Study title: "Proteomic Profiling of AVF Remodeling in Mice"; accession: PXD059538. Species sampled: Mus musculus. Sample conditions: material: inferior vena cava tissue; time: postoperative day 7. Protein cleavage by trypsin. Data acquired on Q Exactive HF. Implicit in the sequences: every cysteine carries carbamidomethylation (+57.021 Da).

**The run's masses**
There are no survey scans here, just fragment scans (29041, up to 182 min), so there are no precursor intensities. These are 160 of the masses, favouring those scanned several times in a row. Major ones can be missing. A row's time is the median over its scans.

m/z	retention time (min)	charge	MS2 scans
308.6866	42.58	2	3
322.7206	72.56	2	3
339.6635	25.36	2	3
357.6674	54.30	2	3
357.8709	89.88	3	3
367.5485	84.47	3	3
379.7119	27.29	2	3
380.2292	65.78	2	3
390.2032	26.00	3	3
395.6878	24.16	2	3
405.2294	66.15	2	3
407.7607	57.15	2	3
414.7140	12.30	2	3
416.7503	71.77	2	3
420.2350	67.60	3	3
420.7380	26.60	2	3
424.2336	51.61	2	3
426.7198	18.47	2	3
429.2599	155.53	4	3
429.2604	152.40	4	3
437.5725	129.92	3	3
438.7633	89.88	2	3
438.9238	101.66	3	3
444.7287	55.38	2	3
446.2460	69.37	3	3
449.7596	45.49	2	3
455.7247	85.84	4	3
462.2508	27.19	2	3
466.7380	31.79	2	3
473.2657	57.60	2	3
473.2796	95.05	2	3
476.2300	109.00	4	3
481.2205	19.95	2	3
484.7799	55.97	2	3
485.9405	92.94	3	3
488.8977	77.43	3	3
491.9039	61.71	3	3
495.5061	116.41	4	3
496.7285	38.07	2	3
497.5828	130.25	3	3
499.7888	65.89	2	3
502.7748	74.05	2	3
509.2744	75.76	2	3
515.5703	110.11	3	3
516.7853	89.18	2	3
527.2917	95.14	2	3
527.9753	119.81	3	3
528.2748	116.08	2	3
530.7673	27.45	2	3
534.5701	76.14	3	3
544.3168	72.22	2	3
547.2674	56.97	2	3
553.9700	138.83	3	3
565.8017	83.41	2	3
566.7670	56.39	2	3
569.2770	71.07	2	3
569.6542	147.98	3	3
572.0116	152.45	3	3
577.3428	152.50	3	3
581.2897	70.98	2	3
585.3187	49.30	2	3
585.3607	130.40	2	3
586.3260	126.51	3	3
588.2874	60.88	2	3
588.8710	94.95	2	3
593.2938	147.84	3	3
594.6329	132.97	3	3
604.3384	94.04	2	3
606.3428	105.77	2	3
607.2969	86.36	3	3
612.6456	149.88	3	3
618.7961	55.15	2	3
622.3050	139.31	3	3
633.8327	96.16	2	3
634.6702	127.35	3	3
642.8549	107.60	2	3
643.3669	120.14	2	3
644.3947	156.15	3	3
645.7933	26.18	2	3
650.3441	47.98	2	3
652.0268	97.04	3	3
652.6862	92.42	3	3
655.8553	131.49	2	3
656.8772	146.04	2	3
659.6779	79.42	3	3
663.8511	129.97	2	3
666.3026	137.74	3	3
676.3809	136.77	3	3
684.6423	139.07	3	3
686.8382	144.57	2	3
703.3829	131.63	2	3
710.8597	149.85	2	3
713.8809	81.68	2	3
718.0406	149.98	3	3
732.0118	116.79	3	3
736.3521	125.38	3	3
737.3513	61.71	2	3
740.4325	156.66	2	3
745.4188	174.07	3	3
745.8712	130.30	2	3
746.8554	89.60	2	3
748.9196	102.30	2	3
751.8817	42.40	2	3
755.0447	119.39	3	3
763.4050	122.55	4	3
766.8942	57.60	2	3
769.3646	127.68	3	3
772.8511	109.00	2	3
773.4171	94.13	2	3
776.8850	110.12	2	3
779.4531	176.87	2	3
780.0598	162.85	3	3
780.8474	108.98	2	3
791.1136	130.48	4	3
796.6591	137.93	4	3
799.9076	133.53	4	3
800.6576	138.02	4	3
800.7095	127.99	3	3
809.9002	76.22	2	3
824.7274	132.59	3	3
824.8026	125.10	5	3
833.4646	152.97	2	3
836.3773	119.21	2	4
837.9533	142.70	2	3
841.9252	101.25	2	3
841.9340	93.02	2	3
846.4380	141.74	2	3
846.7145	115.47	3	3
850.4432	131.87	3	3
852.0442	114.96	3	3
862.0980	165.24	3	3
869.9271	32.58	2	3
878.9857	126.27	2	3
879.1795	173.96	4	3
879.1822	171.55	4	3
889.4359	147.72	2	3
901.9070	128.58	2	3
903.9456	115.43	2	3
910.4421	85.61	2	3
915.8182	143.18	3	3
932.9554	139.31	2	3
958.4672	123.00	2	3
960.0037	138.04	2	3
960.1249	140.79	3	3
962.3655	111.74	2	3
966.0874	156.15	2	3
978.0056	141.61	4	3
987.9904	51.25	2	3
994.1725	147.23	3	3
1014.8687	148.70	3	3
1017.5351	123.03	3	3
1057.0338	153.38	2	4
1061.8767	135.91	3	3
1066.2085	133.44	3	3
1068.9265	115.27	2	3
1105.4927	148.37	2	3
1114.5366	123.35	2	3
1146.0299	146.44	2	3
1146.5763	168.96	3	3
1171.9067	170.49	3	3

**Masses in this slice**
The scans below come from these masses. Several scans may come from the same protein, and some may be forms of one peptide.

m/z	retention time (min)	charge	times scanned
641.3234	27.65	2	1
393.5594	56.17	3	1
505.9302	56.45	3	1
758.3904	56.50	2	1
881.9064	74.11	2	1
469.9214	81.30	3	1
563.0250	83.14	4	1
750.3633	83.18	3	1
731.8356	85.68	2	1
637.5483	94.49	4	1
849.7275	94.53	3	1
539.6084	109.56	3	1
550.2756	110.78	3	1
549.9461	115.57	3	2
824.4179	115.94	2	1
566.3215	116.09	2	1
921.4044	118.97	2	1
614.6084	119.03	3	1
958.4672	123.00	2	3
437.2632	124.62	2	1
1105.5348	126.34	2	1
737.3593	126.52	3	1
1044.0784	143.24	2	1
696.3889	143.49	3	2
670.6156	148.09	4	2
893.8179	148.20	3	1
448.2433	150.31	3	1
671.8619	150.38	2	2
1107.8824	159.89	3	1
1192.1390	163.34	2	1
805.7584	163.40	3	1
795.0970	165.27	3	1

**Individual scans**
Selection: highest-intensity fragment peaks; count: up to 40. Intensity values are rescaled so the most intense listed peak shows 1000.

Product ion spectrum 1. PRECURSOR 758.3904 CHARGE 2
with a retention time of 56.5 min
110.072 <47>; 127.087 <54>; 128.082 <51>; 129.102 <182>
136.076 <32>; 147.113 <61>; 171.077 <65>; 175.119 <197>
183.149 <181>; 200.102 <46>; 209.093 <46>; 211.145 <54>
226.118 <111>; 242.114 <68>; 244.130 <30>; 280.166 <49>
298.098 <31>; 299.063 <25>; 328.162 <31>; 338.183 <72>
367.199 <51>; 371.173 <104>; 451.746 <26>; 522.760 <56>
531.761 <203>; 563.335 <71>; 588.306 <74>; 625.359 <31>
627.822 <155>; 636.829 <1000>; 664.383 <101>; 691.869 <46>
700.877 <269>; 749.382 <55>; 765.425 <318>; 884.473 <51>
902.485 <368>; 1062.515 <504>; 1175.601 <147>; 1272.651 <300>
Peptide: DKPICHTTGAFLR
Posterior probability: 0.99
Next best: none close
Source protein: Integrin alpha-IIb (Itga2b, Q9QUM0)
Assignments: 110.072 is imm(H) | 175.119 is y1 | 183.149 is internal PI-CO | 211.145 is internal PI | 226.118 is b2-H2O | 244.130 is b2 | 298.098 is internal CH | 371.173 is internal PIC | 451.746 is y8++ | 522.760 is y9-H2O++ | 531.761 is y9++ | 563.335 is y5 | 588.306 is y10++ | 627.822 is y11-H2O++ | 636.829 is y11++ | 664.383 is y6 | 691.869 is y12-H2O++ | 700.877 is y12++ | 749.382 is precursor-H2O++ | 765.425 is y7 | 884.473 is y8-H2O | 902.485 is y8 | 1062.515 is y9 | 1175.601 is y10 | 1272.651 is y11

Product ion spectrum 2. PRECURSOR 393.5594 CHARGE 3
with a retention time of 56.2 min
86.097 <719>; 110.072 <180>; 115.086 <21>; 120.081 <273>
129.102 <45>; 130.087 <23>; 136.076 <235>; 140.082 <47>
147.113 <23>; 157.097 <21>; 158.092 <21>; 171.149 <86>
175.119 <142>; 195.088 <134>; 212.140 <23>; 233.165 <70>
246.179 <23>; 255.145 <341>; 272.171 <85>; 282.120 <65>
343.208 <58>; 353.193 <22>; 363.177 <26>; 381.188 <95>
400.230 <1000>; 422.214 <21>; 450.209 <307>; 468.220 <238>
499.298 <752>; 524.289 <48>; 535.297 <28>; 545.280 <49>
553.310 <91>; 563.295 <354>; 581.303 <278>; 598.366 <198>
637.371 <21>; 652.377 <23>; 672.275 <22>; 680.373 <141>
Peptide: HGSVSIVVGAPR
Posterior probability: 0.99
Next best: none close
Source protein: Integrin alpha-IIb (Itga2b, Q9QUM0)
Assignments: 86.097 is imm(L/I) | 110.072 is imm(H) | 129.102 is internal VG-CO | 157.097 is internal VG | 158.092 is y1-NH3 | 175.119 is y1 | 195.088 is b2 | 255.145 is y2-NH3 | 272.171 is y2 | 282.120 is b3 | 343.208 is y3 | 353.193 is a4 | 363.177 is b4-H2O | 381.188 is b4 | 400.230 is y4 | 450.209 is b5-H2O | 468.220 is b5 | 499.298 is y5 | 553.310 is a6 | 563.295 is b6-H2O | 581.303 is b6 | 598.366 is y6 | 652.377 is a7 | 680.373 is b7

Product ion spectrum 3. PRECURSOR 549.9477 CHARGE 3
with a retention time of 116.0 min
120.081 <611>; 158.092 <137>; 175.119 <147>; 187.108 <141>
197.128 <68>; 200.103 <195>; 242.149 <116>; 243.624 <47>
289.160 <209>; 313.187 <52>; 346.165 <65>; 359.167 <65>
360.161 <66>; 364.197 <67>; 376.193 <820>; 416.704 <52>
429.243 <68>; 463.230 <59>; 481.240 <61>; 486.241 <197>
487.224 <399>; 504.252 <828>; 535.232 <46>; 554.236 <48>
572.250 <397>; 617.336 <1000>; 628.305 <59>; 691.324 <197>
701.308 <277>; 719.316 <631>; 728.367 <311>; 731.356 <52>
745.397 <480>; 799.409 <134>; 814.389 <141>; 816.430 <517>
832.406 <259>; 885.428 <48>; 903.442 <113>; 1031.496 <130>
Peptide: TPVGGCFLAQLQSGGR
Posterior probability: 0.98
Next best: none close
Source protein: Integrin alpha-IIb (Itga2b, Q9QUM0)
Assignments: 120.081 is imm(F) | 158.092 is y1-NH3 | 175.119 is y1 | 197.128 is internal PV | 200.103 is internal AQ | 242.149 is internal QL | 243.624 is y5-H2O++ | 289.160 is y3 | 313.187 is internal LAQ | 359.167 is y4-NH3 | 364.197 is y7-H2O++ | 376.193 is y4 | 486.241 is y5-H2O | 487.224 is y5-NH3 | 504.252 is y5 | 554.236 is b6-H2O | 572.250 is b6 | 617.336 is y6 | 691.324 is a7 | 701.308 is b7-H2O | 719.316 is b7 | 728.367 is y7-NH3 | 745.397 is y7 | 799.409 is y8-NH3 | 814.389 is b8-H2O | 816.430 is y8 | 832.406 is b8 | 885.428 is b9-H2O | 903.442 is b9 | 1031.496 is b10

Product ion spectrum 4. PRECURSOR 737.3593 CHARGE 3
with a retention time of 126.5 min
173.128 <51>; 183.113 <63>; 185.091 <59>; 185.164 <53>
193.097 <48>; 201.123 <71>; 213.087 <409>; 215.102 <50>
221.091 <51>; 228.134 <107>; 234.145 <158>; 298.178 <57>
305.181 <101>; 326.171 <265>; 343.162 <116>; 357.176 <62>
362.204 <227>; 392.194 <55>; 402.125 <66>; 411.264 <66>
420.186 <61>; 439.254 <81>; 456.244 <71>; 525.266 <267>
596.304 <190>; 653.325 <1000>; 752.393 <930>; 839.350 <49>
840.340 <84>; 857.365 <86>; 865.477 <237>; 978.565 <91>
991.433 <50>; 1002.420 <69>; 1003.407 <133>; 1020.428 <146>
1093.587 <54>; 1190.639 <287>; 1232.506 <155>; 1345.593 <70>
Peptide: GAVDIDDNGYPDLIVGAYGASK
Posterior probability: 0.99
Next best: none close
Source protein: Integrin alpha-IIb (Itga2b, Q9QUM0)
Assignments: 185.091 is internal PD-CO | 193.097 is internal GY-CO | 213.087 is internal PD | 215.102 is internal VD | 221.091 is internal GY | 228.134 is b3 | 234.145 is y2 | 305.181 is y3 | 326.171 is internal PDL | 343.162 is b4 | 362.204 is y4 | 402.125 is internal DDNG | 439.254 is internal PDLI | 456.244 is b5 | 525.266 is y5 | 596.304 is y6 | 653.325 is y7 | 752.393 is y8 | 839.350 is b9-H2O | 840.340 is b9-NH3 | 857.365 is b9 | 865.477 is y9 | 978.565 is y10 | 1002.420 is b10-H2O | 1003.407 is b10-NH3 | 1020.428 is b10 | 1093.587 is y11 | 1190.639 is y12 | 1232.506 is b12 | 1345.593 is b13

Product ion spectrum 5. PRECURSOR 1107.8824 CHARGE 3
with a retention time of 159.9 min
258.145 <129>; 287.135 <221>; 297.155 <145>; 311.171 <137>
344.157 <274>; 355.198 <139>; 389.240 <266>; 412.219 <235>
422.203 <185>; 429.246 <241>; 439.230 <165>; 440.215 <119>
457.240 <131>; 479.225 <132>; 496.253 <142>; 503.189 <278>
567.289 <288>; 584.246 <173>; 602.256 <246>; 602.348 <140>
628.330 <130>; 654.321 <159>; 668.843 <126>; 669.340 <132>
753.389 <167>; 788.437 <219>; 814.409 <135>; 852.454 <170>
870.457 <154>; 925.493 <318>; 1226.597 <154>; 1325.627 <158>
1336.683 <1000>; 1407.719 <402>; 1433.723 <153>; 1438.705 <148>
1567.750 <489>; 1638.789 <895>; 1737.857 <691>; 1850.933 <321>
Peptide: TGQGLGASVVSWNDVIVACAPWQHWNVLEK
Posterior probability: 0.90
Next best: none close
Source protein: Integrin alpha-IIb (Itga2b, Q9QUM0)
Assignments: 258.145 is y2-H2O | 287.135 is b3 | 344.157 is b4 | 389.240 is y3 | 429.246 is a5 | 439.230 is b5-H2O | 440.215 is b5-NH3 | 457.240 is b5 | 496.253 is b6-H2O | 503.189 is internal SWND | 567.289 is b7-H2O | 602.348 is y5 | 654.321 is b8-H2O | 668.843 is y10++ | 669.340 is y10++ 13C | 753.389 is b9-H2O | 788.437 is y6 | 852.454 is b10-H2O | 925.493 is y7 | 1226.597 is y20++ | 1336.683 is y10 | 1407.719 is y11 | 1567.750 is y12 | 1638.789 is y13 | 1737.857 is y14 | 1850.933 is y15

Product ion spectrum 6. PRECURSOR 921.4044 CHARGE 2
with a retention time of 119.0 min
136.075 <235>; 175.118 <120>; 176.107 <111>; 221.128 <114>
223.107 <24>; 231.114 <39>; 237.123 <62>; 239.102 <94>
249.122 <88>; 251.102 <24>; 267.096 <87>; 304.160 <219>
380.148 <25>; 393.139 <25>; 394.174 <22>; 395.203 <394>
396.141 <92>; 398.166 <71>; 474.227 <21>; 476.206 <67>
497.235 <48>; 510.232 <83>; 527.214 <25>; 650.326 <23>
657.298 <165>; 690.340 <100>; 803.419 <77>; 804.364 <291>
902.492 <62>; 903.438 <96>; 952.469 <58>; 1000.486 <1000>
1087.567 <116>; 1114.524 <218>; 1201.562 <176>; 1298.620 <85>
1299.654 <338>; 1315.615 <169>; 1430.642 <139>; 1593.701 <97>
Peptide: FTYDNSNPVFFDGYR
Posterior probability: 0.90
Next best: none close
Source protein: Integrin alpha-IIb (Itga2b, Q9QUM0)
Assignments: 136.075 is imm(Y) | 175.118 is y1 | 221.128 is a2 | 231.114 is b2-H2O | 249.122 is b2 | 380.148 is internal TYD | 393.139 is internal YDN | 394.174 is b3-H2O | 395.203 is y3 | 510.232 is y4 | 527.214 is b4 | 657.298 is y5 | 804.364 is y6 | 903.438 is y7 | 1000.486 is y8 | 1114.524 is y9 | 1201.562 is y10 | 1315.615 is y11 | 1430.642 is y12 | 1593.701 is y13

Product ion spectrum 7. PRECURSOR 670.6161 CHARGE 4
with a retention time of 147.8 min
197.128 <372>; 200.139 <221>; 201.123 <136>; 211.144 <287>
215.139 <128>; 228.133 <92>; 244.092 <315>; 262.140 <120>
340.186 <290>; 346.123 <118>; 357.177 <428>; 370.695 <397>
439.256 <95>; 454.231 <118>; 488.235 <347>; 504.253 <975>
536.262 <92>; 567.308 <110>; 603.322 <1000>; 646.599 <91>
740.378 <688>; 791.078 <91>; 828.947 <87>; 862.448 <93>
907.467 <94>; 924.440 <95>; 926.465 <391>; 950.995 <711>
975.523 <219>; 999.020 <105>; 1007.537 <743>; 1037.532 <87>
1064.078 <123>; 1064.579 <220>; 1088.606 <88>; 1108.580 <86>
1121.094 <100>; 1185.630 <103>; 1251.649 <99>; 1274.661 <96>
Peptide: VPIENIISSYRPGTLLWHVSNQR
Posterior probability: 0.99
Next best: none close
Source protein: Integrin alpha-IIb (Itga2b, Q9QUM0)
Assignments: 197.128 is b2 | 200.139 is internal NI-CO | 201.123 is internal IS | 211.144 is internal PI | 215.139 is internal TL | 228.133 is internal NI | 244.092 is internal EN | 340.186 is internal PIE | 357.177 is internal IEN | 370.695 is y6++ | 439.256 is b4 | 454.231 is internal PIEN | 504.253 is y4 | 603.322 is y5 | 740.378 is y6 | 907.467 is y15++ | 926.465 is y7 | 950.995 is y16++ | 999.020 is y17-NH3++ | 1007.537 is y17++ | 1064.078 is y18++ | 1064.579 is y18++ 13C | 1088.606 is b19++ | 1121.094 is y19++ | 1185.630 is y20++

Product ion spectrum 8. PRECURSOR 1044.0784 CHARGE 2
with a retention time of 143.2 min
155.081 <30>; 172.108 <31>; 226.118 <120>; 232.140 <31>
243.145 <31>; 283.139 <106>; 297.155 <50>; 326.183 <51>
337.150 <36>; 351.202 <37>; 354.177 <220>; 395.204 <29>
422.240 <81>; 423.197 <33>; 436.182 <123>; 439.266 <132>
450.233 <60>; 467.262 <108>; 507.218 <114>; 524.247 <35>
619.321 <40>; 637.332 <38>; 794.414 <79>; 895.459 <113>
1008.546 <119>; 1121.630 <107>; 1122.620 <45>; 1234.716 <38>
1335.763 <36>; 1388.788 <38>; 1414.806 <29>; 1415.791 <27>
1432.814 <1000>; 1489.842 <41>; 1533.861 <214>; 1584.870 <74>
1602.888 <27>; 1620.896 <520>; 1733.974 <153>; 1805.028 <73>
Peptide: GPQALSTPTLLLTGTQLYGR
Posterior probability: 0.99
Next best: none close
Source protein: Integrin alpha-IIb (Itga2b, Q9QUM0)
Assignments: 155.081 is b2 | 226.118 is internal PQ | 232.140 is y2 | 283.139 is b3 | 297.155 is internal PQA | 326.183 is a4 | 337.150 is b4-NH3 | 354.177 is b4 | 395.204 is y3 | 439.266 is a5 | 450.233 is b5-NH3 | 467.262 is b5 | 619.321 is y5-NH3 | 637.332 is b7-H2O | 794.414 is y7 | 895.459 is y8 | 1008.546 is y9 | 1121.630 is y10 | 1234.716 is y11 | 1335.763 is y12 | 1414.806 is y13-H2O | 1415.791 is y13-NH3 | 1432.814 is y13 | 1533.861 is y14 | 1602.888 is y15-H2O | 1620.896 is y15 | 1733.974 is y16 | 1805.028 is y17

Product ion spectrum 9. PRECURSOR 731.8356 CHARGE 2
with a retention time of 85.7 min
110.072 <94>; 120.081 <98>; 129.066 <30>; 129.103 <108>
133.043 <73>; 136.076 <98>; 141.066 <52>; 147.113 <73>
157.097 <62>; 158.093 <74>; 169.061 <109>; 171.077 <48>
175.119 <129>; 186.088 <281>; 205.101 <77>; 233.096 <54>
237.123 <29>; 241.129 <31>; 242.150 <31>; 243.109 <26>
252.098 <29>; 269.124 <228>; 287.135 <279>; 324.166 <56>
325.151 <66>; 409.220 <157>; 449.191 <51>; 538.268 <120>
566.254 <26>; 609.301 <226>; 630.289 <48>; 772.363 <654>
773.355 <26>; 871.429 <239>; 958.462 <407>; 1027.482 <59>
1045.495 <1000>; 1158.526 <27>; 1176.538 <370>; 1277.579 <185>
Peptide: ANTMSSVYAESFR
Posterior probability: 0.99
Next best: none close
Source protein: Integrin alpha-IIb (Itga2b, Q9QUM0)
Assignments: 120.081 is imm(F) | 136.076 is imm(Y) | 158.093 is a2 | 169.061 is b2-NH3 | 175.119 is y1 | 186.088 is b2 | 205.101 is internal TM-CO | 233.096 is internal TM | 269.124 is b3-H2O | 287.135 is b3 | 409.220 is y3 | 538.268 is y4 | 609.301 is y5 | 630.289 is y11-H2O++ | 772.363 is y6 | 871.429 is y7 | 958.462 is y8 | 1027.482 is y9-H2O | 1045.495 is y9 | 1158.526 is y10-H2O | 1176.538 is y10 | 1277.579 is y11

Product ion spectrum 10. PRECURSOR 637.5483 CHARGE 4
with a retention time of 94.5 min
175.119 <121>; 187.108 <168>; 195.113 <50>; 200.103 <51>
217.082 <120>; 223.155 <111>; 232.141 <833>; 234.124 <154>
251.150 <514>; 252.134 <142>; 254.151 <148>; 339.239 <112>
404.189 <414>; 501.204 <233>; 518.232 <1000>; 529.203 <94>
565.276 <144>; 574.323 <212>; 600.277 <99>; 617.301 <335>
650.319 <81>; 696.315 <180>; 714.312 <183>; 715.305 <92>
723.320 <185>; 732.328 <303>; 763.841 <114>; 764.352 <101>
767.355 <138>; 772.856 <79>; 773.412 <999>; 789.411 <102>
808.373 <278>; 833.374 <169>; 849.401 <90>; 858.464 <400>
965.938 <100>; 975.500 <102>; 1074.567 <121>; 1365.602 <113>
Peptide: LHGEQMASYFGHSVAVTDVNGDGR
Posterior probability: 0.99
Next best: none close
Source protein: Integrin alpha-IIb (Itga2b, Q9QUM0)
Assignments: 175.119 is y1 | 187.108 is internal SV | 217.082 is internal TD | 223.155 is a2 | 232.141 is y2 | 251.150 is b2 | 404.189 is y4 | 501.204 is y5-NH3 | 518.232 is y5 | 565.276 is b5 | 600.277 is y6-NH3 | 617.301 is y6 | 696.315 is b6 | 714.312 is y7-H2O | 715.305 is y7-NH3 | 723.320 is b13++ | 732.328 is y7 | 763.841 is b14-H2O++ | 767.355 is b7 | 772.856 is b14++ | 808.373 is b15++ | 833.374 is y8 | 849.401 is b16-NH3++ | 965.938 is b18++

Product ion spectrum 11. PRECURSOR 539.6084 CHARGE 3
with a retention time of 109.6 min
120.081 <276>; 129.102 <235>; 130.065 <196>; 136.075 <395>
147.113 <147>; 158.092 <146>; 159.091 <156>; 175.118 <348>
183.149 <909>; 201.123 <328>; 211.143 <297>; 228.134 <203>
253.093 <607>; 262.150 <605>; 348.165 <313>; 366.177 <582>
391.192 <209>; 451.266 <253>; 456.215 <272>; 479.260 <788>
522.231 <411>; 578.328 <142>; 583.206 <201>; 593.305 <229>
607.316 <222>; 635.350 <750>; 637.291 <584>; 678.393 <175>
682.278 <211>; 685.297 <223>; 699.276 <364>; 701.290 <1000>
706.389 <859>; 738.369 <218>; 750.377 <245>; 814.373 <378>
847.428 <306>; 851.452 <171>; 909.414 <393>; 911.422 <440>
Peptide: HDLLVGAPLYM[Oxidation]ESR
Posterior probability: 0.99
Next best: none close
Source protein: Integrin alpha-IIb (Itga2b, Q9QUM0)
Assignments: 136.075 is imm(Y) | 158.092 is y1-NH3 | 175.118 is y1 | 183.149 is internal PL-CO | 211.143 is internal PL | 228.134 is internal VGA | 253.093 is b2 | 262.150 is y2 | 348.165 is b3-H2O | 366.177 is b3 | 391.192 is y3 | 451.266 is a4 | 456.215 is y7++ | 479.260 is b4 | 578.328 is b5 | 635.350 is b6 | 637.291 is y5-CH4SO | 678.393 is a7 | 701.290 is y5 | 706.389 is b7 | 750.377 is y6-CH4SO | 814.373 is y6 | 847.428 is y7-CH4SO | 911.422 is y7

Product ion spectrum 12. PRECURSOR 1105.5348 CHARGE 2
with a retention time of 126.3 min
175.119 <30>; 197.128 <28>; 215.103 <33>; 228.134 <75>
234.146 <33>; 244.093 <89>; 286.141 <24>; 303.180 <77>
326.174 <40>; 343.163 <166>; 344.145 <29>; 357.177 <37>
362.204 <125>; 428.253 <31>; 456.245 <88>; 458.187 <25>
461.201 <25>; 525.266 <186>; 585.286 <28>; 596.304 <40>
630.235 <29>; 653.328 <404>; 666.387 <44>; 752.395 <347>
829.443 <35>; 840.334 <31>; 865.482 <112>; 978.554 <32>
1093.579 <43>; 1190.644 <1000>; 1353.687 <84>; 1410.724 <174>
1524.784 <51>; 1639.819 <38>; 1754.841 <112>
Same neutral mass as scan 4, in a different charge state and at about the same time. The peaks in common include scan 4's y5, y6, y7, y8, y9, y10, y11 and y12.
Peptide: GAVDIDDNGYPDLIVGAYGASK
Posterior probability: 0.99
Next best: none close
Source protein: Integrin alpha-IIb (Itga2b, Q9QUM0)
Assignments: 215.103 is internal VD | 228.134 is b3 | 234.146 is y2 | 286.141 is internal AVD | 326.174 is internal PDL | 343.163 is b4 | 344.145 is internal DID | 362.204 is y4 | 428.253 is a5 | 456.245 is b5 | 458.187 is internal IDDN | 525.266 is y5 | 596.304 is y6 | 653.328 is y7 | 752.395 is y8 | 840.334 is b9-NH3 | 865.482 is y9 | 978.554 is y10 | 1093.579 is y11 | 1190.644 is y12 | 1353.687 is y13 | 1410.724 is y14 | 1524.784 is y15 | 1639.819 is y16 | 1754.841 is y17

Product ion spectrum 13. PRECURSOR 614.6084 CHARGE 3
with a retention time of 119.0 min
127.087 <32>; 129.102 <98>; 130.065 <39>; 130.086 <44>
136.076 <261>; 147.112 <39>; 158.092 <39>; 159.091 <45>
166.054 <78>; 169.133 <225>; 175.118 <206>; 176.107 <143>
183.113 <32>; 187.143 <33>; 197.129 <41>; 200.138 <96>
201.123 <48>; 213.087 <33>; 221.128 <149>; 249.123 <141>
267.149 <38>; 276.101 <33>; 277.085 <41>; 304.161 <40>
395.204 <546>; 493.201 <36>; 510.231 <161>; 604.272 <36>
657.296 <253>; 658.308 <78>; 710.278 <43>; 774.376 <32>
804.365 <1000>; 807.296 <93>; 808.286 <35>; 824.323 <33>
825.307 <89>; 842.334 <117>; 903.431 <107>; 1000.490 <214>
Same neutral mass as scan 6, at another charge and at about the same time. Shared peaks include that scan's b2, y1, y3, y4, y5, y6, y7 and y8.
Peptide: FTYDNSNPVFFDGYR
Posterior probability: 0.99
Next best: none close
Source protein: Integrin alpha-IIb (Itga2b, Q9QUM0)
Assignments: 136.076 is imm(Y) | 158.092 is y1-NH3 | 169.133 is internal PV-CO | 175.118 is y1 | 197.129 is internal PV | 221.128 is a2 | 249.123 is b2 | 395.204 is y3 | 493.201 is y4-NH3 | 510.231 is y4 | 657.296 is y5 | 658.308 is y11++ | 710.278 is b6-H2O | 804.365 is y6 | 824.323 is b7-H2O | 825.307 is b7-NH3 | 842.334 is b7 | 903.431 is y7 | 1000.490 is y8

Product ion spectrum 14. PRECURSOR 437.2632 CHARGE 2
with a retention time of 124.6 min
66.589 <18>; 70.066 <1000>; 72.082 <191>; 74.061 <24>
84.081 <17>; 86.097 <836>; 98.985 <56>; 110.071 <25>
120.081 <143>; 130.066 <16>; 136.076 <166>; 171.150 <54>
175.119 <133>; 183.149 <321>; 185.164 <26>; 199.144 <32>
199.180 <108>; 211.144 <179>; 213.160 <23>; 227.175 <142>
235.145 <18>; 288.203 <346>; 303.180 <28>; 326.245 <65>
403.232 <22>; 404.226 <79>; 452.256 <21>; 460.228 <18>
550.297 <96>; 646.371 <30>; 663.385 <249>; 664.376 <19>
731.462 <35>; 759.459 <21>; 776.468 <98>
Peptide: PLLFDLR
Posterior probability: 0.99
Next best: none close
Source protein: Integrin alpha-IIb (Itga2b, Q9QUM0)
Assignments: 70.066 is imm(P) | 86.097 is imm(L/I) | 120.081 is imm(F) | 175.119 is y1 | 183.149 is a2 | 199.180 is internal LL-CO | 211.144 is b2 | 227.175 is internal LL | 288.203 is y2 | 403.232 is y3 | 550.297 is y4 | 663.385 is y5 | 776.468 is y6

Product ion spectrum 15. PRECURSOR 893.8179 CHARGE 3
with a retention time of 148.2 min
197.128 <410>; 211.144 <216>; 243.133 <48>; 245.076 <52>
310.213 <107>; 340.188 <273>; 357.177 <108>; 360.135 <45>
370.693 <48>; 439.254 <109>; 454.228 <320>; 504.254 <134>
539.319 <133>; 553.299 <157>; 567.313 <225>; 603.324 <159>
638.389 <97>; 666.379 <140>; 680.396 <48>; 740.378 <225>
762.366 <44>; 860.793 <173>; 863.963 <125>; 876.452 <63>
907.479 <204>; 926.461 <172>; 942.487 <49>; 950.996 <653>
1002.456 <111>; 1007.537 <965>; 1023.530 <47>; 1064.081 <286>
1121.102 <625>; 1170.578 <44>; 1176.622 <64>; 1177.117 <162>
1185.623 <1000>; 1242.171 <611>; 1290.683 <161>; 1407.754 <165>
The same neutral mass as scan 7, in a different charge state and at about the same time. The peaks in common include scan 7's y6++, y7, y15++, y16++, y17++, y18++, y19++ and y20++.
Peptide: VPIENIISSYRPGTLLWHVSNQR
Posterior probability: 0.99
Next best: none close
Source protein: Integrin alpha-IIb (Itga2b, Q9QUM0)
Assignments: 197.128 is b2 | 211.144 is internal PI | 243.133 is internal IE | 310.213 is b3 | 340.188 is internal PIE | 357.177 is internal IEN | 370.693 is y6++ | 439.254 is b4 | 454.228 is internal PIEN | 504.254 is y4 | 553.299 is b5 | 567.313 is internal PIENI | 603.324 is y5 | 638.389 is a6 | 666.379 is b6 | 680.396 is internal PIENII | 740.378 is y6 | 860.793 is y22+++ | 863.963 is y14++ | 907.479 is y15++ | 926.461 is y7 | 942.487 is y16-NH3++ | 950.996 is y16++ | 1007.537 is y17++ | 1064.081 is y18++ | 1121.102 is y19++ | 1176.622 is y20-H2O++ | 1177.117 is y20-NH3++ | 1185.623 is y20++ | 1242.171 is y21++ | 1290.683 is y22++ | 1407.754 is y12

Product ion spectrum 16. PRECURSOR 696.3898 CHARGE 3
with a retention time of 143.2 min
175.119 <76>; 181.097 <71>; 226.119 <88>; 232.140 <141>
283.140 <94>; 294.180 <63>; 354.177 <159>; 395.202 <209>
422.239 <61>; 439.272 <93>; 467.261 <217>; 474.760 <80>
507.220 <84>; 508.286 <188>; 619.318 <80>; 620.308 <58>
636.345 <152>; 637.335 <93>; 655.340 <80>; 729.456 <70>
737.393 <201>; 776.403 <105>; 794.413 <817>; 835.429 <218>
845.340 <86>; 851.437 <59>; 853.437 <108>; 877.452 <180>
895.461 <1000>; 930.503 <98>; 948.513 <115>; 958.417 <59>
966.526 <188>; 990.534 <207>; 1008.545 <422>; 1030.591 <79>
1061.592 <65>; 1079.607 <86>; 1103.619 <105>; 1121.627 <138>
The same neutral mass as scan 8, in a different charge state and at about the same time. Recurring here: scan 8's b4, b5, y2, y3, y7, y8, y9 and y10.
Peptide: GPQALSTPTLLLTGTQLYGR
Posterior probability: 0.99
Next best: none close
Source protein: Integrin alpha-IIb (Itga2b, Q9QUM0)
Assignments: 175.119 is y1 | 226.119 is internal PQ | 232.140 is y2 | 283.140 is b3 | 354.177 is b4 | 395.202 is y3 | 467.261 is b5 | 508.286 is y4 | 619.318 is y5-NH3 | 636.345 is y5 | 637.335 is b7-H2O | 655.340 is b7 | 737.393 is y6 | 776.403 is y7-H2O | 794.413 is y7 | 835.429 is b9-H2O | 853.437 is b9 | 877.452 is y8-H2O | 895.461 is y8 | 948.513 is b10-H2O | 966.526 is b10 | 990.534 is y9-H2O | 1008.545 is y9 | 1061.592 is b11-H2O | 1079.607 is b11 | 1103.619 is y10-H2O | 1121.627 is y10

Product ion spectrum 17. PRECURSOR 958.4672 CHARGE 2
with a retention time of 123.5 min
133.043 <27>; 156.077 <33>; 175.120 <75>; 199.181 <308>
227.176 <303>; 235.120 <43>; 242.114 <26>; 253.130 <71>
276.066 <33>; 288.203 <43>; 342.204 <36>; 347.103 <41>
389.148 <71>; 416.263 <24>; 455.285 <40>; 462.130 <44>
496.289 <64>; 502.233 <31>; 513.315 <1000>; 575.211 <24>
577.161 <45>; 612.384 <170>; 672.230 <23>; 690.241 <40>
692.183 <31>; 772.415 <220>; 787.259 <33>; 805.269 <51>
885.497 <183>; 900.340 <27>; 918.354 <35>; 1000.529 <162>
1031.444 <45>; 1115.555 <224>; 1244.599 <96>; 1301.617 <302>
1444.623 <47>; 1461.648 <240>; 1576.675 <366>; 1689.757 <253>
Peptide: IILDCGEDDLCVPQLR
Posterior probability: 0.99
Next best: none close
Source protein: Integrin alpha-IIb (Itga2b, Q9QUM0)
Assignments: 133.043 is imm(C(cam)) | 175.120 is y1 | 199.181 is a2 | 227.176 is b2 | 276.066 is internal DC | 288.203 is y2 | 342.204 is internal ILD | 347.103 is internal CGE | 389.148 is internal LDC | 416.263 is y3 | 455.285 is b4 | 462.130 is internal DCGE | 496.289 is y4-NH3 | 502.233 is internal ILDC | 513.315 is y4 | 612.384 is y5 | 772.415 is y6 | 885.497 is y7 | 1000.529 is y8 | 1031.444 is b9 | 1115.555 is y9 | 1244.599 is y10 | 1301.617 is y11 | 1444.623 is y12-NH3 | 1461.648 is y12 | 1576.675 is y13 | 1689.757 is y14

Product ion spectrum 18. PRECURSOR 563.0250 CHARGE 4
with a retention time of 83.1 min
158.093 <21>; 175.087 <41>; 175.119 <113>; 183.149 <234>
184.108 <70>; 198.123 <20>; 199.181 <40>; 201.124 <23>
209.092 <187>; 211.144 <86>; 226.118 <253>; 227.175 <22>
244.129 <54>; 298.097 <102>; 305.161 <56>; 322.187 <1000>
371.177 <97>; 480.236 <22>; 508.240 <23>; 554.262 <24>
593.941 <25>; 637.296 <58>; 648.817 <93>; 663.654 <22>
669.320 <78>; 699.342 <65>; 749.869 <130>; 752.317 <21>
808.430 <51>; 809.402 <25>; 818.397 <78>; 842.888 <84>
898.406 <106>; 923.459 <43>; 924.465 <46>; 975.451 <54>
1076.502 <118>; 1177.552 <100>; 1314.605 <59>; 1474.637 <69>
Compared with scan 1, this peptide measures about 733.30 Da heavier. Recurring here: scan 1's b2 and y1. Shifted by that mass, divided by the ion's charge: scan 1's y8++ to 818.397 (y14++ here), y9++ to 898.406 (y15++ here).
Peptide: DKPICHTTGAFLRDEADFR
Posterior probability: 0.99
Next best: none close
Source protein: Integrin alpha-IIb (Itga2b, Q9QUM0)
Assignments: 158.093 is y1-NH3 | 175.119 is y1 | 183.149 is internal PI-CO | 211.144 is internal PI | 226.118 is b2-H2O | 244.129 is b2 | 298.097 is internal CH | 305.161 is y2-NH3 | 322.187 is y2 | 371.177 is internal PIC | 637.296 is y5 | 648.817 is y11++ | 669.320 is y17+++ | 699.342 is y12++ | 749.869 is y13++ | 752.317 is y6 | 809.402 is y14-H2O++ | 818.397 is y14++ | 898.406 is y15++

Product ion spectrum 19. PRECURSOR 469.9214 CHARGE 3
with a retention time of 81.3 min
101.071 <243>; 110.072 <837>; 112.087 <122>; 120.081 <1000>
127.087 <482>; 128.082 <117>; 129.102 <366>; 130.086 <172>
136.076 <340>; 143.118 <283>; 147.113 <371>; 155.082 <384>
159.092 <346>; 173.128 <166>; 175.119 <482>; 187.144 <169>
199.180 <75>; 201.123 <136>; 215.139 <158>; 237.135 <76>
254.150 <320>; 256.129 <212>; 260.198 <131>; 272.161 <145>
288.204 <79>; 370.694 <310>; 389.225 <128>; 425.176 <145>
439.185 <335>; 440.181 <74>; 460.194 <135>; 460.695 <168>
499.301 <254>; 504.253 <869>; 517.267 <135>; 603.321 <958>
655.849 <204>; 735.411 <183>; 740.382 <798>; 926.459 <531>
Compared with scan 15, this peptide measures about 1271.69 Da lighter. Recurring here: scan 15's y4, y5, y6, y6++ and y7.
Peptide: PGTLLWHVSNQR
Posterior probability: 0.99
Next best: none close
Source protein: Integrin alpha-IIb (Itga2b, Q9QUM0)
Assignments: 101.071 is imm(Q) | 110.072 is imm(H) | 112.087 is imm(R-NH3) | 127.087 is a2 | 155.082 is b2 | 159.092 is imm(W) | 175.119 is y1 | 187.144 is internal TL-CO | 215.139 is internal TL | 237.135 is internal HV | 254.150 is internal GTL-H2O | 256.129 is b3 | 272.161 is internal GTL | 370.694 is y6++ | 504.253 is y4 | 603.321 is y5 | 655.849 is y11++ | 740.382 is y6 | 926.459 is y7

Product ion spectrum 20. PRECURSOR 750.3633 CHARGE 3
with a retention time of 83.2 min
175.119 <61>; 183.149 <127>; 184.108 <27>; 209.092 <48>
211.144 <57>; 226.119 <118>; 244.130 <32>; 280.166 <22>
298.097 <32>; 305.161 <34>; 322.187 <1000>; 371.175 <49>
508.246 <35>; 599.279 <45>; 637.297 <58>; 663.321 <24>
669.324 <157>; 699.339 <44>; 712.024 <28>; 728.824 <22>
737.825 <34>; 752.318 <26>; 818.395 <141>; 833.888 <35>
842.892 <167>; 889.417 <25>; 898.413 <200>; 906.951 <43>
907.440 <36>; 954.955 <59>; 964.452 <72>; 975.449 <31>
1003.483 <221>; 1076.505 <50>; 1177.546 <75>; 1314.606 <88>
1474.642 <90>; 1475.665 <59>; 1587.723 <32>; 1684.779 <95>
The same neutral mass as scan 18, at another charge and at about the same time. Recurring here: that scan's y1, y2, y5, y6, y12++, y14++, y15++ and y17+++.
Peptide: DKPICHTTGAFLRDEADFR
Posterior probability: 0.99
Next best: none close
Source protein: Integrin alpha-IIb (Itga2b, Q9QUM0)
Assignments: 175.119 is y1 | 183.149 is internal PI-CO | 211.144 is internal PI | 226.119 is b2-H2O | 244.130 is b2 | 298.097 is internal CH | 305.161 is y2-NH3 | 322.187 is y2 | 371.175 is internal PIC | 508.246 is y4 | 637.297 is y5 | 669.324 is y17+++ | 699.339 is y12++ | 712.024 is y18+++ | 752.318 is y6 | 818.395 is y14++ | 889.417 is y15-H2O++ | 898.413 is y15++ | 906.951 is b16++ | 954.955 is y16++ | 964.452 is b17++ | 1003.483 is y17++

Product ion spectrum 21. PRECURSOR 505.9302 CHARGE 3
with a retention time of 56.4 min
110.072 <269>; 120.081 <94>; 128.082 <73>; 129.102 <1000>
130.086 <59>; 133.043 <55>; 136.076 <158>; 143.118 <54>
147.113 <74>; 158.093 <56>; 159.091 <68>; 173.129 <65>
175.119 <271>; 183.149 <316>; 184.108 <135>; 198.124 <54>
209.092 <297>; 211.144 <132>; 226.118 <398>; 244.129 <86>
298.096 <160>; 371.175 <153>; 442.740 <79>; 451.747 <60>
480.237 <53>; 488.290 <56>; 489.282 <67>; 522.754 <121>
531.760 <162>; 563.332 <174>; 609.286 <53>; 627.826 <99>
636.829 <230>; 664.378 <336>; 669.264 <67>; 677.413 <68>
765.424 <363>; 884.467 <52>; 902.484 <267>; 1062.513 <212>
Same neutral mass as scan 1, at another charge and at about the same time. Shared peaks include scan 1's y5, y6, y7, y8, y8++, y9, y9++ and y11++.
Peptide: DKPICHTTGAFLR
Posterior probability: 0.98
Next best: none close
Source protein: Integrin alpha-IIb (Itga2b, Q9QUM0)
Assignments: 110.072 is imm(H) | 120.081 is imm(F) | 133.043 is imm(C(cam)) | 158.093 is y1-NH3 | 175.119 is y1 | 183.149 is internal PI-CO | 211.144 is internal PI | 226.118 is b2-H2O | 244.129 is b2 | 298.096 is internal CH | 371.175 is internal PIC | 442.740 is y8-H2O++ | 451.747 is y8++ | 489.282 is y4-NH3 | 522.754 is y9-H2O++ | 531.760 is y9++ | 563.332 is y5 | 627.826 is y11-H2O++ | 636.829 is y11++ | 664.378 is y6 | 765.424 is y7 | 884.467 is y8-H2O | 902.484 is y8 | 1062.513 is y9

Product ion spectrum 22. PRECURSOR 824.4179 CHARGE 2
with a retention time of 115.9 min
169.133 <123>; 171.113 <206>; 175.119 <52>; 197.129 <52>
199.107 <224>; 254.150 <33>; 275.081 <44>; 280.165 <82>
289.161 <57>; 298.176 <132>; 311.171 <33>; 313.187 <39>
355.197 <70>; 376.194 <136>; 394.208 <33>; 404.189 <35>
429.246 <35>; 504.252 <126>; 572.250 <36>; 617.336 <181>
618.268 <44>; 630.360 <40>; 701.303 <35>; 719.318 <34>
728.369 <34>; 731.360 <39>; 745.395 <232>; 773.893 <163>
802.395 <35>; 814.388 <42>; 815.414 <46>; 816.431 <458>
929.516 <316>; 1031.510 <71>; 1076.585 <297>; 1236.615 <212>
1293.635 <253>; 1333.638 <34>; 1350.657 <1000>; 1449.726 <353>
The same neutral mass as scan 3, at another charge and at about the same time. Shared peaks include that scan's b7, y1, y3, y4, y5, y6, y7 and y8.
Peptide: TPVGGCFLAQLQSGGR
Posterior probability: 0.99
Next best: none close
Source protein: Integrin alpha-IIb (Itga2b, Q9QUM0)
Assignments: 169.133 is internal PV-CO | 171.113 is a2 | 175.119 is y1 | 197.129 is internal PV | 199.107 is b2 | 254.150 is internal PVG | 275.081 is internal GGC | 280.165 is b3-H2O | 289.161 is y3 | 298.176 is b3 | 311.171 is internal PVGG | 313.187 is internal LAQ | 355.197 is b4 | 376.194 is y4 | 394.208 is b5-H2O | 504.252 is y5 | 572.250 is b6 | 617.336 is y6 | 618.268 is internal PVGGCF | 701.303 is b7-H2O | 719.318 is b7 | 728.369 is y7-NH3 | 745.395 is y7 | 773.893 is y15++ | 814.388 is b8-H2O | 815.414 is precursor-H2O++ | 816.431 is y8 | 929.516 is y9 | 1076.585 is y10 | 1236.615 is y11 | 1293.635 is y12 | 1333.638 is y13-NH3 | 1350.657 is y13 | 1449.726 is y14

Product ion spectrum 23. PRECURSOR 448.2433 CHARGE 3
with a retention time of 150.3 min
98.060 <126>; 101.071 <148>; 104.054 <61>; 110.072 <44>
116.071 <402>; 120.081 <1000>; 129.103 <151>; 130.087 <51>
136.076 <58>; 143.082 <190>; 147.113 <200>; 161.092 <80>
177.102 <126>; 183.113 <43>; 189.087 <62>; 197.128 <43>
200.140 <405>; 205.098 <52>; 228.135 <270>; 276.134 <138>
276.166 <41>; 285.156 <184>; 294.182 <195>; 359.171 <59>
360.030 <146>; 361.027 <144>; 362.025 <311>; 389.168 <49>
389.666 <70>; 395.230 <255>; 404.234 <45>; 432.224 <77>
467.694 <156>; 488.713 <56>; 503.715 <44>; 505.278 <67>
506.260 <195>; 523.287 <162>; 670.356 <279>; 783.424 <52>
Peptide: NLGFQIFQTFK
Posterior probability: 0.99
Next best: none close
Source protein: Integrin alpha-IIb (Itga2b, Q9QUM0)
Assignments: 101.071 is imm(Q) | 120.081 is imm(F) | 129.103 is y1-H2O | 130.087 is y1-NH3 | 147.113 is y1 | 177.102 is internal GF-CO | 200.140 is a2 | 205.098 is internal GF | 228.135 is b2 | 276.134 is internal FQ | 285.156 is b3 | 294.182 is y2 | 395.230 is y3 | 432.224 is b4 | 505.278 is y4-H2O | 506.260 is y4-NH3 | 523.287 is y4 | 670.356 is y5

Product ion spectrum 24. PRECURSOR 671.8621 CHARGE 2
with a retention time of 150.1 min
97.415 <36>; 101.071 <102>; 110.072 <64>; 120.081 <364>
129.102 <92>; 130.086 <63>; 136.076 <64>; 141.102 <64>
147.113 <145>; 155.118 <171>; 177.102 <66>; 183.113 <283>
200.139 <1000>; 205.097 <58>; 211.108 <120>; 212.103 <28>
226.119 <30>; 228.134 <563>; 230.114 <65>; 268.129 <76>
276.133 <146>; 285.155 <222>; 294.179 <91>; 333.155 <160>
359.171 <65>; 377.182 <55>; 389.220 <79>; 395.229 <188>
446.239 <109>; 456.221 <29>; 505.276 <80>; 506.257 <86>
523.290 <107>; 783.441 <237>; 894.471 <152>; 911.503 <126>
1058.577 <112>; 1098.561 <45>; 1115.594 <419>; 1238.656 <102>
The same neutral mass as scan 23, at another charge and at about the same time. Recurring here: that scan's b2, b3, y1, y2, y3 and y4.
Peptide: NLGFQIFQTFK
Posterior probability: 0.99
Next best: none close
Source protein: Integrin alpha-IIb (Itga2b, Q9QUM0)
Assignments: 101.071 is imm(Q) | 120.081 is imm(F) | 129.102 is y1-H2O | 130.086 is y1-NH3 | 147.113 is y1 | 177.102 is internal GF-CO | 200.139 is a2 | 205.097 is internal GF | 211.108 is b2-NH3 | 212.103 is internal QT-H2O | 228.134 is b2 | 230.114 is internal QT | 268.129 is b3-NH3 | 276.133 is internal FQ | 285.155 is b3 | 294.179 is y2 | 333.155 is internal GFQ | 359.171 is internal FQT-H2O | 377.182 is internal FQT | 389.220 is internal FQI | 395.229 is y3 | 446.239 is internal LGFQ | 505.276 is y4-H2O | 506.257 is y4-NH3 | 523.290 is y4 | 783.441 is y6 | 894.471 is y7-NH3 | 911.503 is y7 | 1058.577 is y8 | 1098.561 is y9-NH3 | 1115.594 is y9

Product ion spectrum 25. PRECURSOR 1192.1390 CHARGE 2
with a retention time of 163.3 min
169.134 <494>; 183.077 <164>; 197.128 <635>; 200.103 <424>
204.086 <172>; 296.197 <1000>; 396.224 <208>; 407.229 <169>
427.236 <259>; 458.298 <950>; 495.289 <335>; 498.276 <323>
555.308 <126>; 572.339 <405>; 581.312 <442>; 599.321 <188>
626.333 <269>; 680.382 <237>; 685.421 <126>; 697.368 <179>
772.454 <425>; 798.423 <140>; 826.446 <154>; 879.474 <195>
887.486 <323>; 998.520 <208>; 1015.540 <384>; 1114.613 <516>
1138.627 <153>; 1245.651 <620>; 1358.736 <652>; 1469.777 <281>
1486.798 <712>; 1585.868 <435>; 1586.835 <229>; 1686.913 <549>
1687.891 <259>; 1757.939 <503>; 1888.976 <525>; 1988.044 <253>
Peptide: AQPVVMATVQLMVQDSLNPTLK
Posterior probability: 0.99
Next best: none close
Source protein: Integrin alpha-IIb (Itga2b, Q9QUM0)
Assignments: 169.134 is internal PV-CO | 183.077 is b2-NH3 | 197.128 is internal PV | 200.103 is b2 | 296.197 is internal PVV | 396.224 is b4 | 427.236 is internal PVVM | 458.298 is y4 | 495.289 is b5 | 498.276 is internal PVVMA | 555.308 is y5-NH3 | 572.339 is y5 | 599.321 is internal PVVMAT | 626.333 is b6 | 685.421 is y6 | 697.368 is b7 | 772.454 is y7 | 798.423 is b8 | 879.474 is y16++ | 887.486 is y8 | 998.520 is y9-NH3 | 1015.540 is y9 | 1114.613 is y10 | 1138.627 is b11 | 1245.651 is y11 | 1358.736 is y12 | 1469.777 is y13-NH3 | 1486.798 is y13 | 1585.868 is y14 | 1686.913 is y15 | 1757.939 is y16 | 1888.976 is y17 | 1988.044 is y18

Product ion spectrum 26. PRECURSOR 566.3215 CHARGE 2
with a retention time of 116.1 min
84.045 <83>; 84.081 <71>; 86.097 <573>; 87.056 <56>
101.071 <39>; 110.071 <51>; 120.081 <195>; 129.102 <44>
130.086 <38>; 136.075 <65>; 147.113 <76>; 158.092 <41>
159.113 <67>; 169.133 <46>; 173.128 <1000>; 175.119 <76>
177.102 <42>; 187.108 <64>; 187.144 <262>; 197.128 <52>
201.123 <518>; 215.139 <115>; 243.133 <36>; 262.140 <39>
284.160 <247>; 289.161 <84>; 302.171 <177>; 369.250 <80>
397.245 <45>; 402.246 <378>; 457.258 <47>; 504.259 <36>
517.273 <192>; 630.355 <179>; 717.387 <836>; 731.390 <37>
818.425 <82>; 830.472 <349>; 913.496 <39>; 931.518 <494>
Peptide: SLTLSLDLGGR
Posterior probability: 0.99
Next best: none close
Source protein: Integrin alpha-IIb (Itga2b, Q9QUM0)
Assignments: 86.097 is imm(L/I) | 158.092 is y1-NH3 | 173.128 is a2 | 175.119 is y1 | 187.144 is internal LT-CO | 197.128 is internal LT-H2O | 201.123 is b2 | 215.139 is internal LT | 284.160 is b3-H2O | 289.161 is y3 | 302.171 is b3 | 397.245 is b4-H2O | 402.246 is y4 | 457.258 is y9-H2O++ | 517.273 is y5 | 630.355 is y6 | 717.387 is y7 | 830.472 is y8 | 931.518 is y9

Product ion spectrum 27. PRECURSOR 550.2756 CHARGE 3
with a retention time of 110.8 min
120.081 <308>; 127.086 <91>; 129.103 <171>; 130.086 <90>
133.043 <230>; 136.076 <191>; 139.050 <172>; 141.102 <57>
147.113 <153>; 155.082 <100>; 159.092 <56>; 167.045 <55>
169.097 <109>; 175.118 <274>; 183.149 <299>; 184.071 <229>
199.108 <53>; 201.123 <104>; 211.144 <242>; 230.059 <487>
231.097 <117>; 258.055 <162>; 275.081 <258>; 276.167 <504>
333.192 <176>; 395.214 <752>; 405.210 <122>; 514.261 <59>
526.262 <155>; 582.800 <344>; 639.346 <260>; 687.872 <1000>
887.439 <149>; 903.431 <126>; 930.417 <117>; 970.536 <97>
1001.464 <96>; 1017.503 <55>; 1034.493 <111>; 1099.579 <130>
Peptide: CNPLLFDLRDETR
Posterior probability: 0.99
Next best: none close
Source protein: Integrin alpha-IIb (Itga2b, Q9QUM0)
Assignments: 120.081 is imm(F) | 133.043 is a1 | 175.118 is y1 | 183.149 is internal PL-CO | 211.144 is internal PL | 231.097 is internal ET | 258.055 is b2-NH3 | 275.081 is b2 | 276.167 is y2 | 395.214 is y6++ | 405.210 is y3 | 514.261 is internal LRDE | 526.262 is y8++ | 582.800 is y9++ | 639.346 is y10++ | 687.872 is y11++ | 1034.493 is y8-NH3

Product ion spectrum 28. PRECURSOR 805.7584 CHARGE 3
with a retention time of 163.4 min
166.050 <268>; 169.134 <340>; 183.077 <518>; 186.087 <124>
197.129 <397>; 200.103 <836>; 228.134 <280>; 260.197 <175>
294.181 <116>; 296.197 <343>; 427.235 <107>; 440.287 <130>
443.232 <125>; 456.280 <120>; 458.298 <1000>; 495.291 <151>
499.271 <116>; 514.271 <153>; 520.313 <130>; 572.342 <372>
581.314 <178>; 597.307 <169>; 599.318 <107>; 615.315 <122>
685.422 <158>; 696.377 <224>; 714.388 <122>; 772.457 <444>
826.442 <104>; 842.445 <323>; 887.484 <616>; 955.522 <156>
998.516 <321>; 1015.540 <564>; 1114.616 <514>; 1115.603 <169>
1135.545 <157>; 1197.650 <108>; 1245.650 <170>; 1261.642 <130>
Against scan 25, this peptide measures about 31.99 Da heavier. Recurring here: that scan's b5, y4, y5, y6, y7, y8, y9 and y10.
Peptide: AQPVVM[Oxidation]ATVQLM[Oxidation]VQDSLNPTLK
Posterior probability: 0.99
Next best: none close
Source protein: Integrin alpha-IIb (Itga2b, Q9QUM0)
Assignments: 169.134 is internal PV-CO | 183.077 is b2-NH3 | 197.129 is internal PV | 200.103 is b2 | 228.134 is internal VQ | 260.197 is y2 | 296.197 is internal PVV | 440.287 is y4-H2O | 443.232 is internal PVVM[Oxidation] | 458.298 is y4 | 495.291 is b5 | 499.271 is y9-H2O++ | 514.271 is internal PVVM[Oxidation]A | 572.342 is y5 | 615.315 is internal PVVM[Oxidation]AT | 685.422 is y6 | 772.457 is y7 | 887.484 is y8 | 998.516 is y9-NH3 | 1015.540 is y9 | 1114.616 is y10 | 1197.650 is y11-CH4SO | 1261.642 is y11

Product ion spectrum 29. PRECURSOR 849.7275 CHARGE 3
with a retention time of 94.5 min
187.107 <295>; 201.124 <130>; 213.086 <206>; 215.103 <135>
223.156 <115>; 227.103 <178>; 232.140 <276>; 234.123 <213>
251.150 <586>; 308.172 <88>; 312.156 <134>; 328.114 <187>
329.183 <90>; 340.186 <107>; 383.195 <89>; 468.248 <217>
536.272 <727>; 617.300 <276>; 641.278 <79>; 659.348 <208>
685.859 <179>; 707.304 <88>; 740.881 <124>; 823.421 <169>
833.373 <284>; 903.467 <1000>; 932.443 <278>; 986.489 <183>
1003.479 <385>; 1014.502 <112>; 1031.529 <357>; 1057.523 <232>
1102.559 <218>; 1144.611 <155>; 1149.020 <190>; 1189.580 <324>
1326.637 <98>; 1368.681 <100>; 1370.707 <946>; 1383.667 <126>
The same neutral mass as scan 10, in a different charge state and at about the same time. The peaks in common include that scan's b2, y2, y6 and y8.
Peptide: LHGEQMASYFGHSVAVTDVNGDGR
Posterior probability: 0.90
Next best: none close
Source protein: Integrin alpha-IIb (Itga2b, Q9QUM0)
Assignments: 223.156 is a2 | 232.140 is y2 | 251.150 is b2 | 308.172 is b3 | 617.300 is y6 | 833.373 is y8 | 932.443 is y9 | 1003.479 is y10 | 1102.559 is y11 | 1149.020 is y22++ | 1189.580 is y12 | 1326.637 is y13 | 1383.667 is y14

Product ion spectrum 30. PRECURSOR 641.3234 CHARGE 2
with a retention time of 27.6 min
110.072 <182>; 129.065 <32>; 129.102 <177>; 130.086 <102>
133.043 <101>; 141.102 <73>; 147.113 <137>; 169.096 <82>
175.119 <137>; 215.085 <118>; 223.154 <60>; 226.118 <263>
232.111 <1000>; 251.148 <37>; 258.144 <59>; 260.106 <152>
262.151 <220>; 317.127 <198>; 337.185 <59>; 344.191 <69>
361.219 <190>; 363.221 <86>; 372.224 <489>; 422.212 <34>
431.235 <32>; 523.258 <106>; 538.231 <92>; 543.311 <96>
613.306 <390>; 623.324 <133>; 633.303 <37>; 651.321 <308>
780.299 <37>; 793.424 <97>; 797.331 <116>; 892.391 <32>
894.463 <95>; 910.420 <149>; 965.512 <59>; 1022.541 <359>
Peptide: CVGATGHNIPQK
Posterior probability: 0.99
Next best: none close
Source protein: Integrin alpha-IIb (Itga2b, Q9QUM0)
Assignments: 110.072 is imm(H) | 129.065 is internal GA | 129.102 is y1-H2O | 130.086 is y1-NH3 | 133.043 is a1 | 147.113 is y1 | 226.118 is internal PQ | 232.111 is a2 | 258.144 is y2-NH3 | 260.106 is b2 | 317.127 is b3 | 372.224 is y3 | 422.212 is internal GHNI | 780.299 is b8-NH3 | 793.424 is y7 | 797.331 is b8 | 894.463 is y8 | 910.420 is b9 | 965.512 is y9 | 1022.541 is y10

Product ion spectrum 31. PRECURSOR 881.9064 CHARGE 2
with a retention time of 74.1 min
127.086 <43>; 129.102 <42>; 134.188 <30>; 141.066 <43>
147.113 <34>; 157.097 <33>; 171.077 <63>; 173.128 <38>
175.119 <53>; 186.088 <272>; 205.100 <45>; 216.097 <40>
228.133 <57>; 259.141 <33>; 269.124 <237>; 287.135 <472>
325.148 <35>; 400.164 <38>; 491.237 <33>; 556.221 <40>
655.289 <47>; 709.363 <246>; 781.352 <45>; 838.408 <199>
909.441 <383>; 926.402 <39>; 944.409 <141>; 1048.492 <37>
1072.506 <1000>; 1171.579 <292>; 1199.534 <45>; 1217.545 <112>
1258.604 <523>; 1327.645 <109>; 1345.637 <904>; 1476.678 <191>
Relative to scan 9, this peptide measures about 300.14 Da heavier. Shared peaks include scan 9's b2 and b3. Shifted by that mass: scan 9's y3 to 709.363 (y6 here), y4 to 838.408 (y7 here), y5 to 909.441 (y8 here), y6 to 1072.506 (y9 here), y7 to 1171.579 (y10 here).
Peptide: ANTMSSVYAESFRGDK
Posterior probability: 0.99
Next best: none close
Source protein: Integrin alpha-IIb (Itga2b, Q9QUM0)
Assignments: 129.102 is y1-H2O | 147.113 is y1 | 186.088 is b2 | 216.097 is internal NT | 259.141 is a3 | 269.124 is b3-H2O | 287.135 is b3 | 400.164 is b4-H2O | 709.363 is y6 | 838.408 is y7 | 909.441 is y8 | 1072.506 is y9 | 1171.579 is y10 | 1258.604 is y11 | 1345.637 is y12 | 1476.678 is y13

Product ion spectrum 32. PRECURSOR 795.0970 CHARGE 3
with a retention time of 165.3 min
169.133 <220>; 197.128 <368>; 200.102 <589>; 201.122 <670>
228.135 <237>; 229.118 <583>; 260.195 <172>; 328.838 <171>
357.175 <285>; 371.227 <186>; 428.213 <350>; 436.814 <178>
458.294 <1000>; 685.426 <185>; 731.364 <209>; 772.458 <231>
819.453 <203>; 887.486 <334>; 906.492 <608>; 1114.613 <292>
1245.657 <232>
The same neutral mass as scan 25, in a different charge state, but 2 min later. Shared peaks include that scan's b2, y4, y6, y7, y8, y10 and y11.
Peptide: AQPVVMATVQLMVQDSLNPTLK
Posterior probability: 0.90
Next best: none close
Source protein: Integrin alpha-IIb (Itga2b, Q9QUM0)
Assignments: 169.133 is internal PV-CO | 197.128 is internal PV | 200.102 is b2 | 201.122 is internal TV | 228.135 is internal VQ | 260.195 is y2 | 458.294 is y4 | 685.426 is y6 | 772.458 is y7 | 887.486 is y8 | 1114.613 is y10 | 1245.657 is y11

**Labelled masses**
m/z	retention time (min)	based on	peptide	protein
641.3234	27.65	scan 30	CVGATGHNIPQK	Itga2b
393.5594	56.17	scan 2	HGSVSIVVGAPR	Itga2b
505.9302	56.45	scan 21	DKPICHTTGAFLR	Itga2b
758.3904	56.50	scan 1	DKPICHTTGAFLR	Itga2b
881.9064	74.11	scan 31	ANTMSSVYAESFRGDK	Itga2b
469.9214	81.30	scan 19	PGTLLWHVSNQR	Itga2b
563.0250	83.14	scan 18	DKPICHTTGAFLRDEADFR	Itga2b
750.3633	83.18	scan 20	DKPICHTTGAFLRDEADFR	Itga2b
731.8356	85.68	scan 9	ANTMSSVYAESFR	Itga2b
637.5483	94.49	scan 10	LHGEQMASYFGHSVAVTDVNGDGR	Itga2b
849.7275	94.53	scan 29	LHGEQMASYFGHSVAVTDVNGDGR	Itga2b
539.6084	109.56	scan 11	HDLLVGAPLYM[Oxidation]ESR	Itga2b
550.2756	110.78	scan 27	CNPLLFDLRDETR	Itga2b
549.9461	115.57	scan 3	TPVGGCFLAQLQSGGR	Itga2b
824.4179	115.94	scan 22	TPVGGCFLAQLQSGGR	Itga2b
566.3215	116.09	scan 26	SLTLSLDLGGR	Itga2b
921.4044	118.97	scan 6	FTYDNSNPVFFDGYR	Itga2b
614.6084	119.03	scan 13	FTYDNSNPVFFDGYR	Itga2b
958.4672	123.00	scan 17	IILDCGEDDLCVPQLR	Itga2b
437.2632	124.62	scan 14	PLLFDLR	Itga2b
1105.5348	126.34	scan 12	GAVDIDDNGYPDLIVGAYGASK	Itga2b
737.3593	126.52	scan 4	GAVDIDDNGYPDLIVGAYGASK	Itga2b
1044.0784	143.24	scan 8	GPQALSTPTLLLTGTQLYGR	Itga2b
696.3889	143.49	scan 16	GPQALSTPTLLLTGTQLYGR	Itga2b
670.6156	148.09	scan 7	VPIENIISSYRPGTLLWHVSNQR	Itga2b
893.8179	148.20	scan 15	VPIENIISSYRPGTLLWHVSNQR	Itga2b
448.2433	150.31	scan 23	NLGFQIFQTFK	Itga2b
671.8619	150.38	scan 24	NLGFQIFQTFK	Itga2b
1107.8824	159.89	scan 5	TGQGLGASVVSWNDVIVACAPWQHWNVLEK	Itga2b
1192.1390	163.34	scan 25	AQPVVMATVQLMVQDSLNPTLK	Itga2b
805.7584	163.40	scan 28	AQPVVM[Oxidation]ATVQLM[Oxidation]VQDSLNPTLK	Itga2b
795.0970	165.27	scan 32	AQPVVMATVQLMVQDSLNPTLK	Itga2b

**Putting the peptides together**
- Scans 1, 2, 3, 4, 5, 6, 7, 8, 9, 10, 11, 12, 13, 14, 15, 16, 17, 18, 19, 20, 21, 22, 23, 24, 25, 26, 27, 28, 29, 30, 31 and 32: 21 peptides of Integrin alpha-IIb (Itga2b, Q9QUM0). These scans cover residues 61-72, 96-149, 156-171, 179-194, 228-265, 310-347, 366-385, 453-474, 480-501, 520-531, 560-589 and 628-643 of its 1033 residues.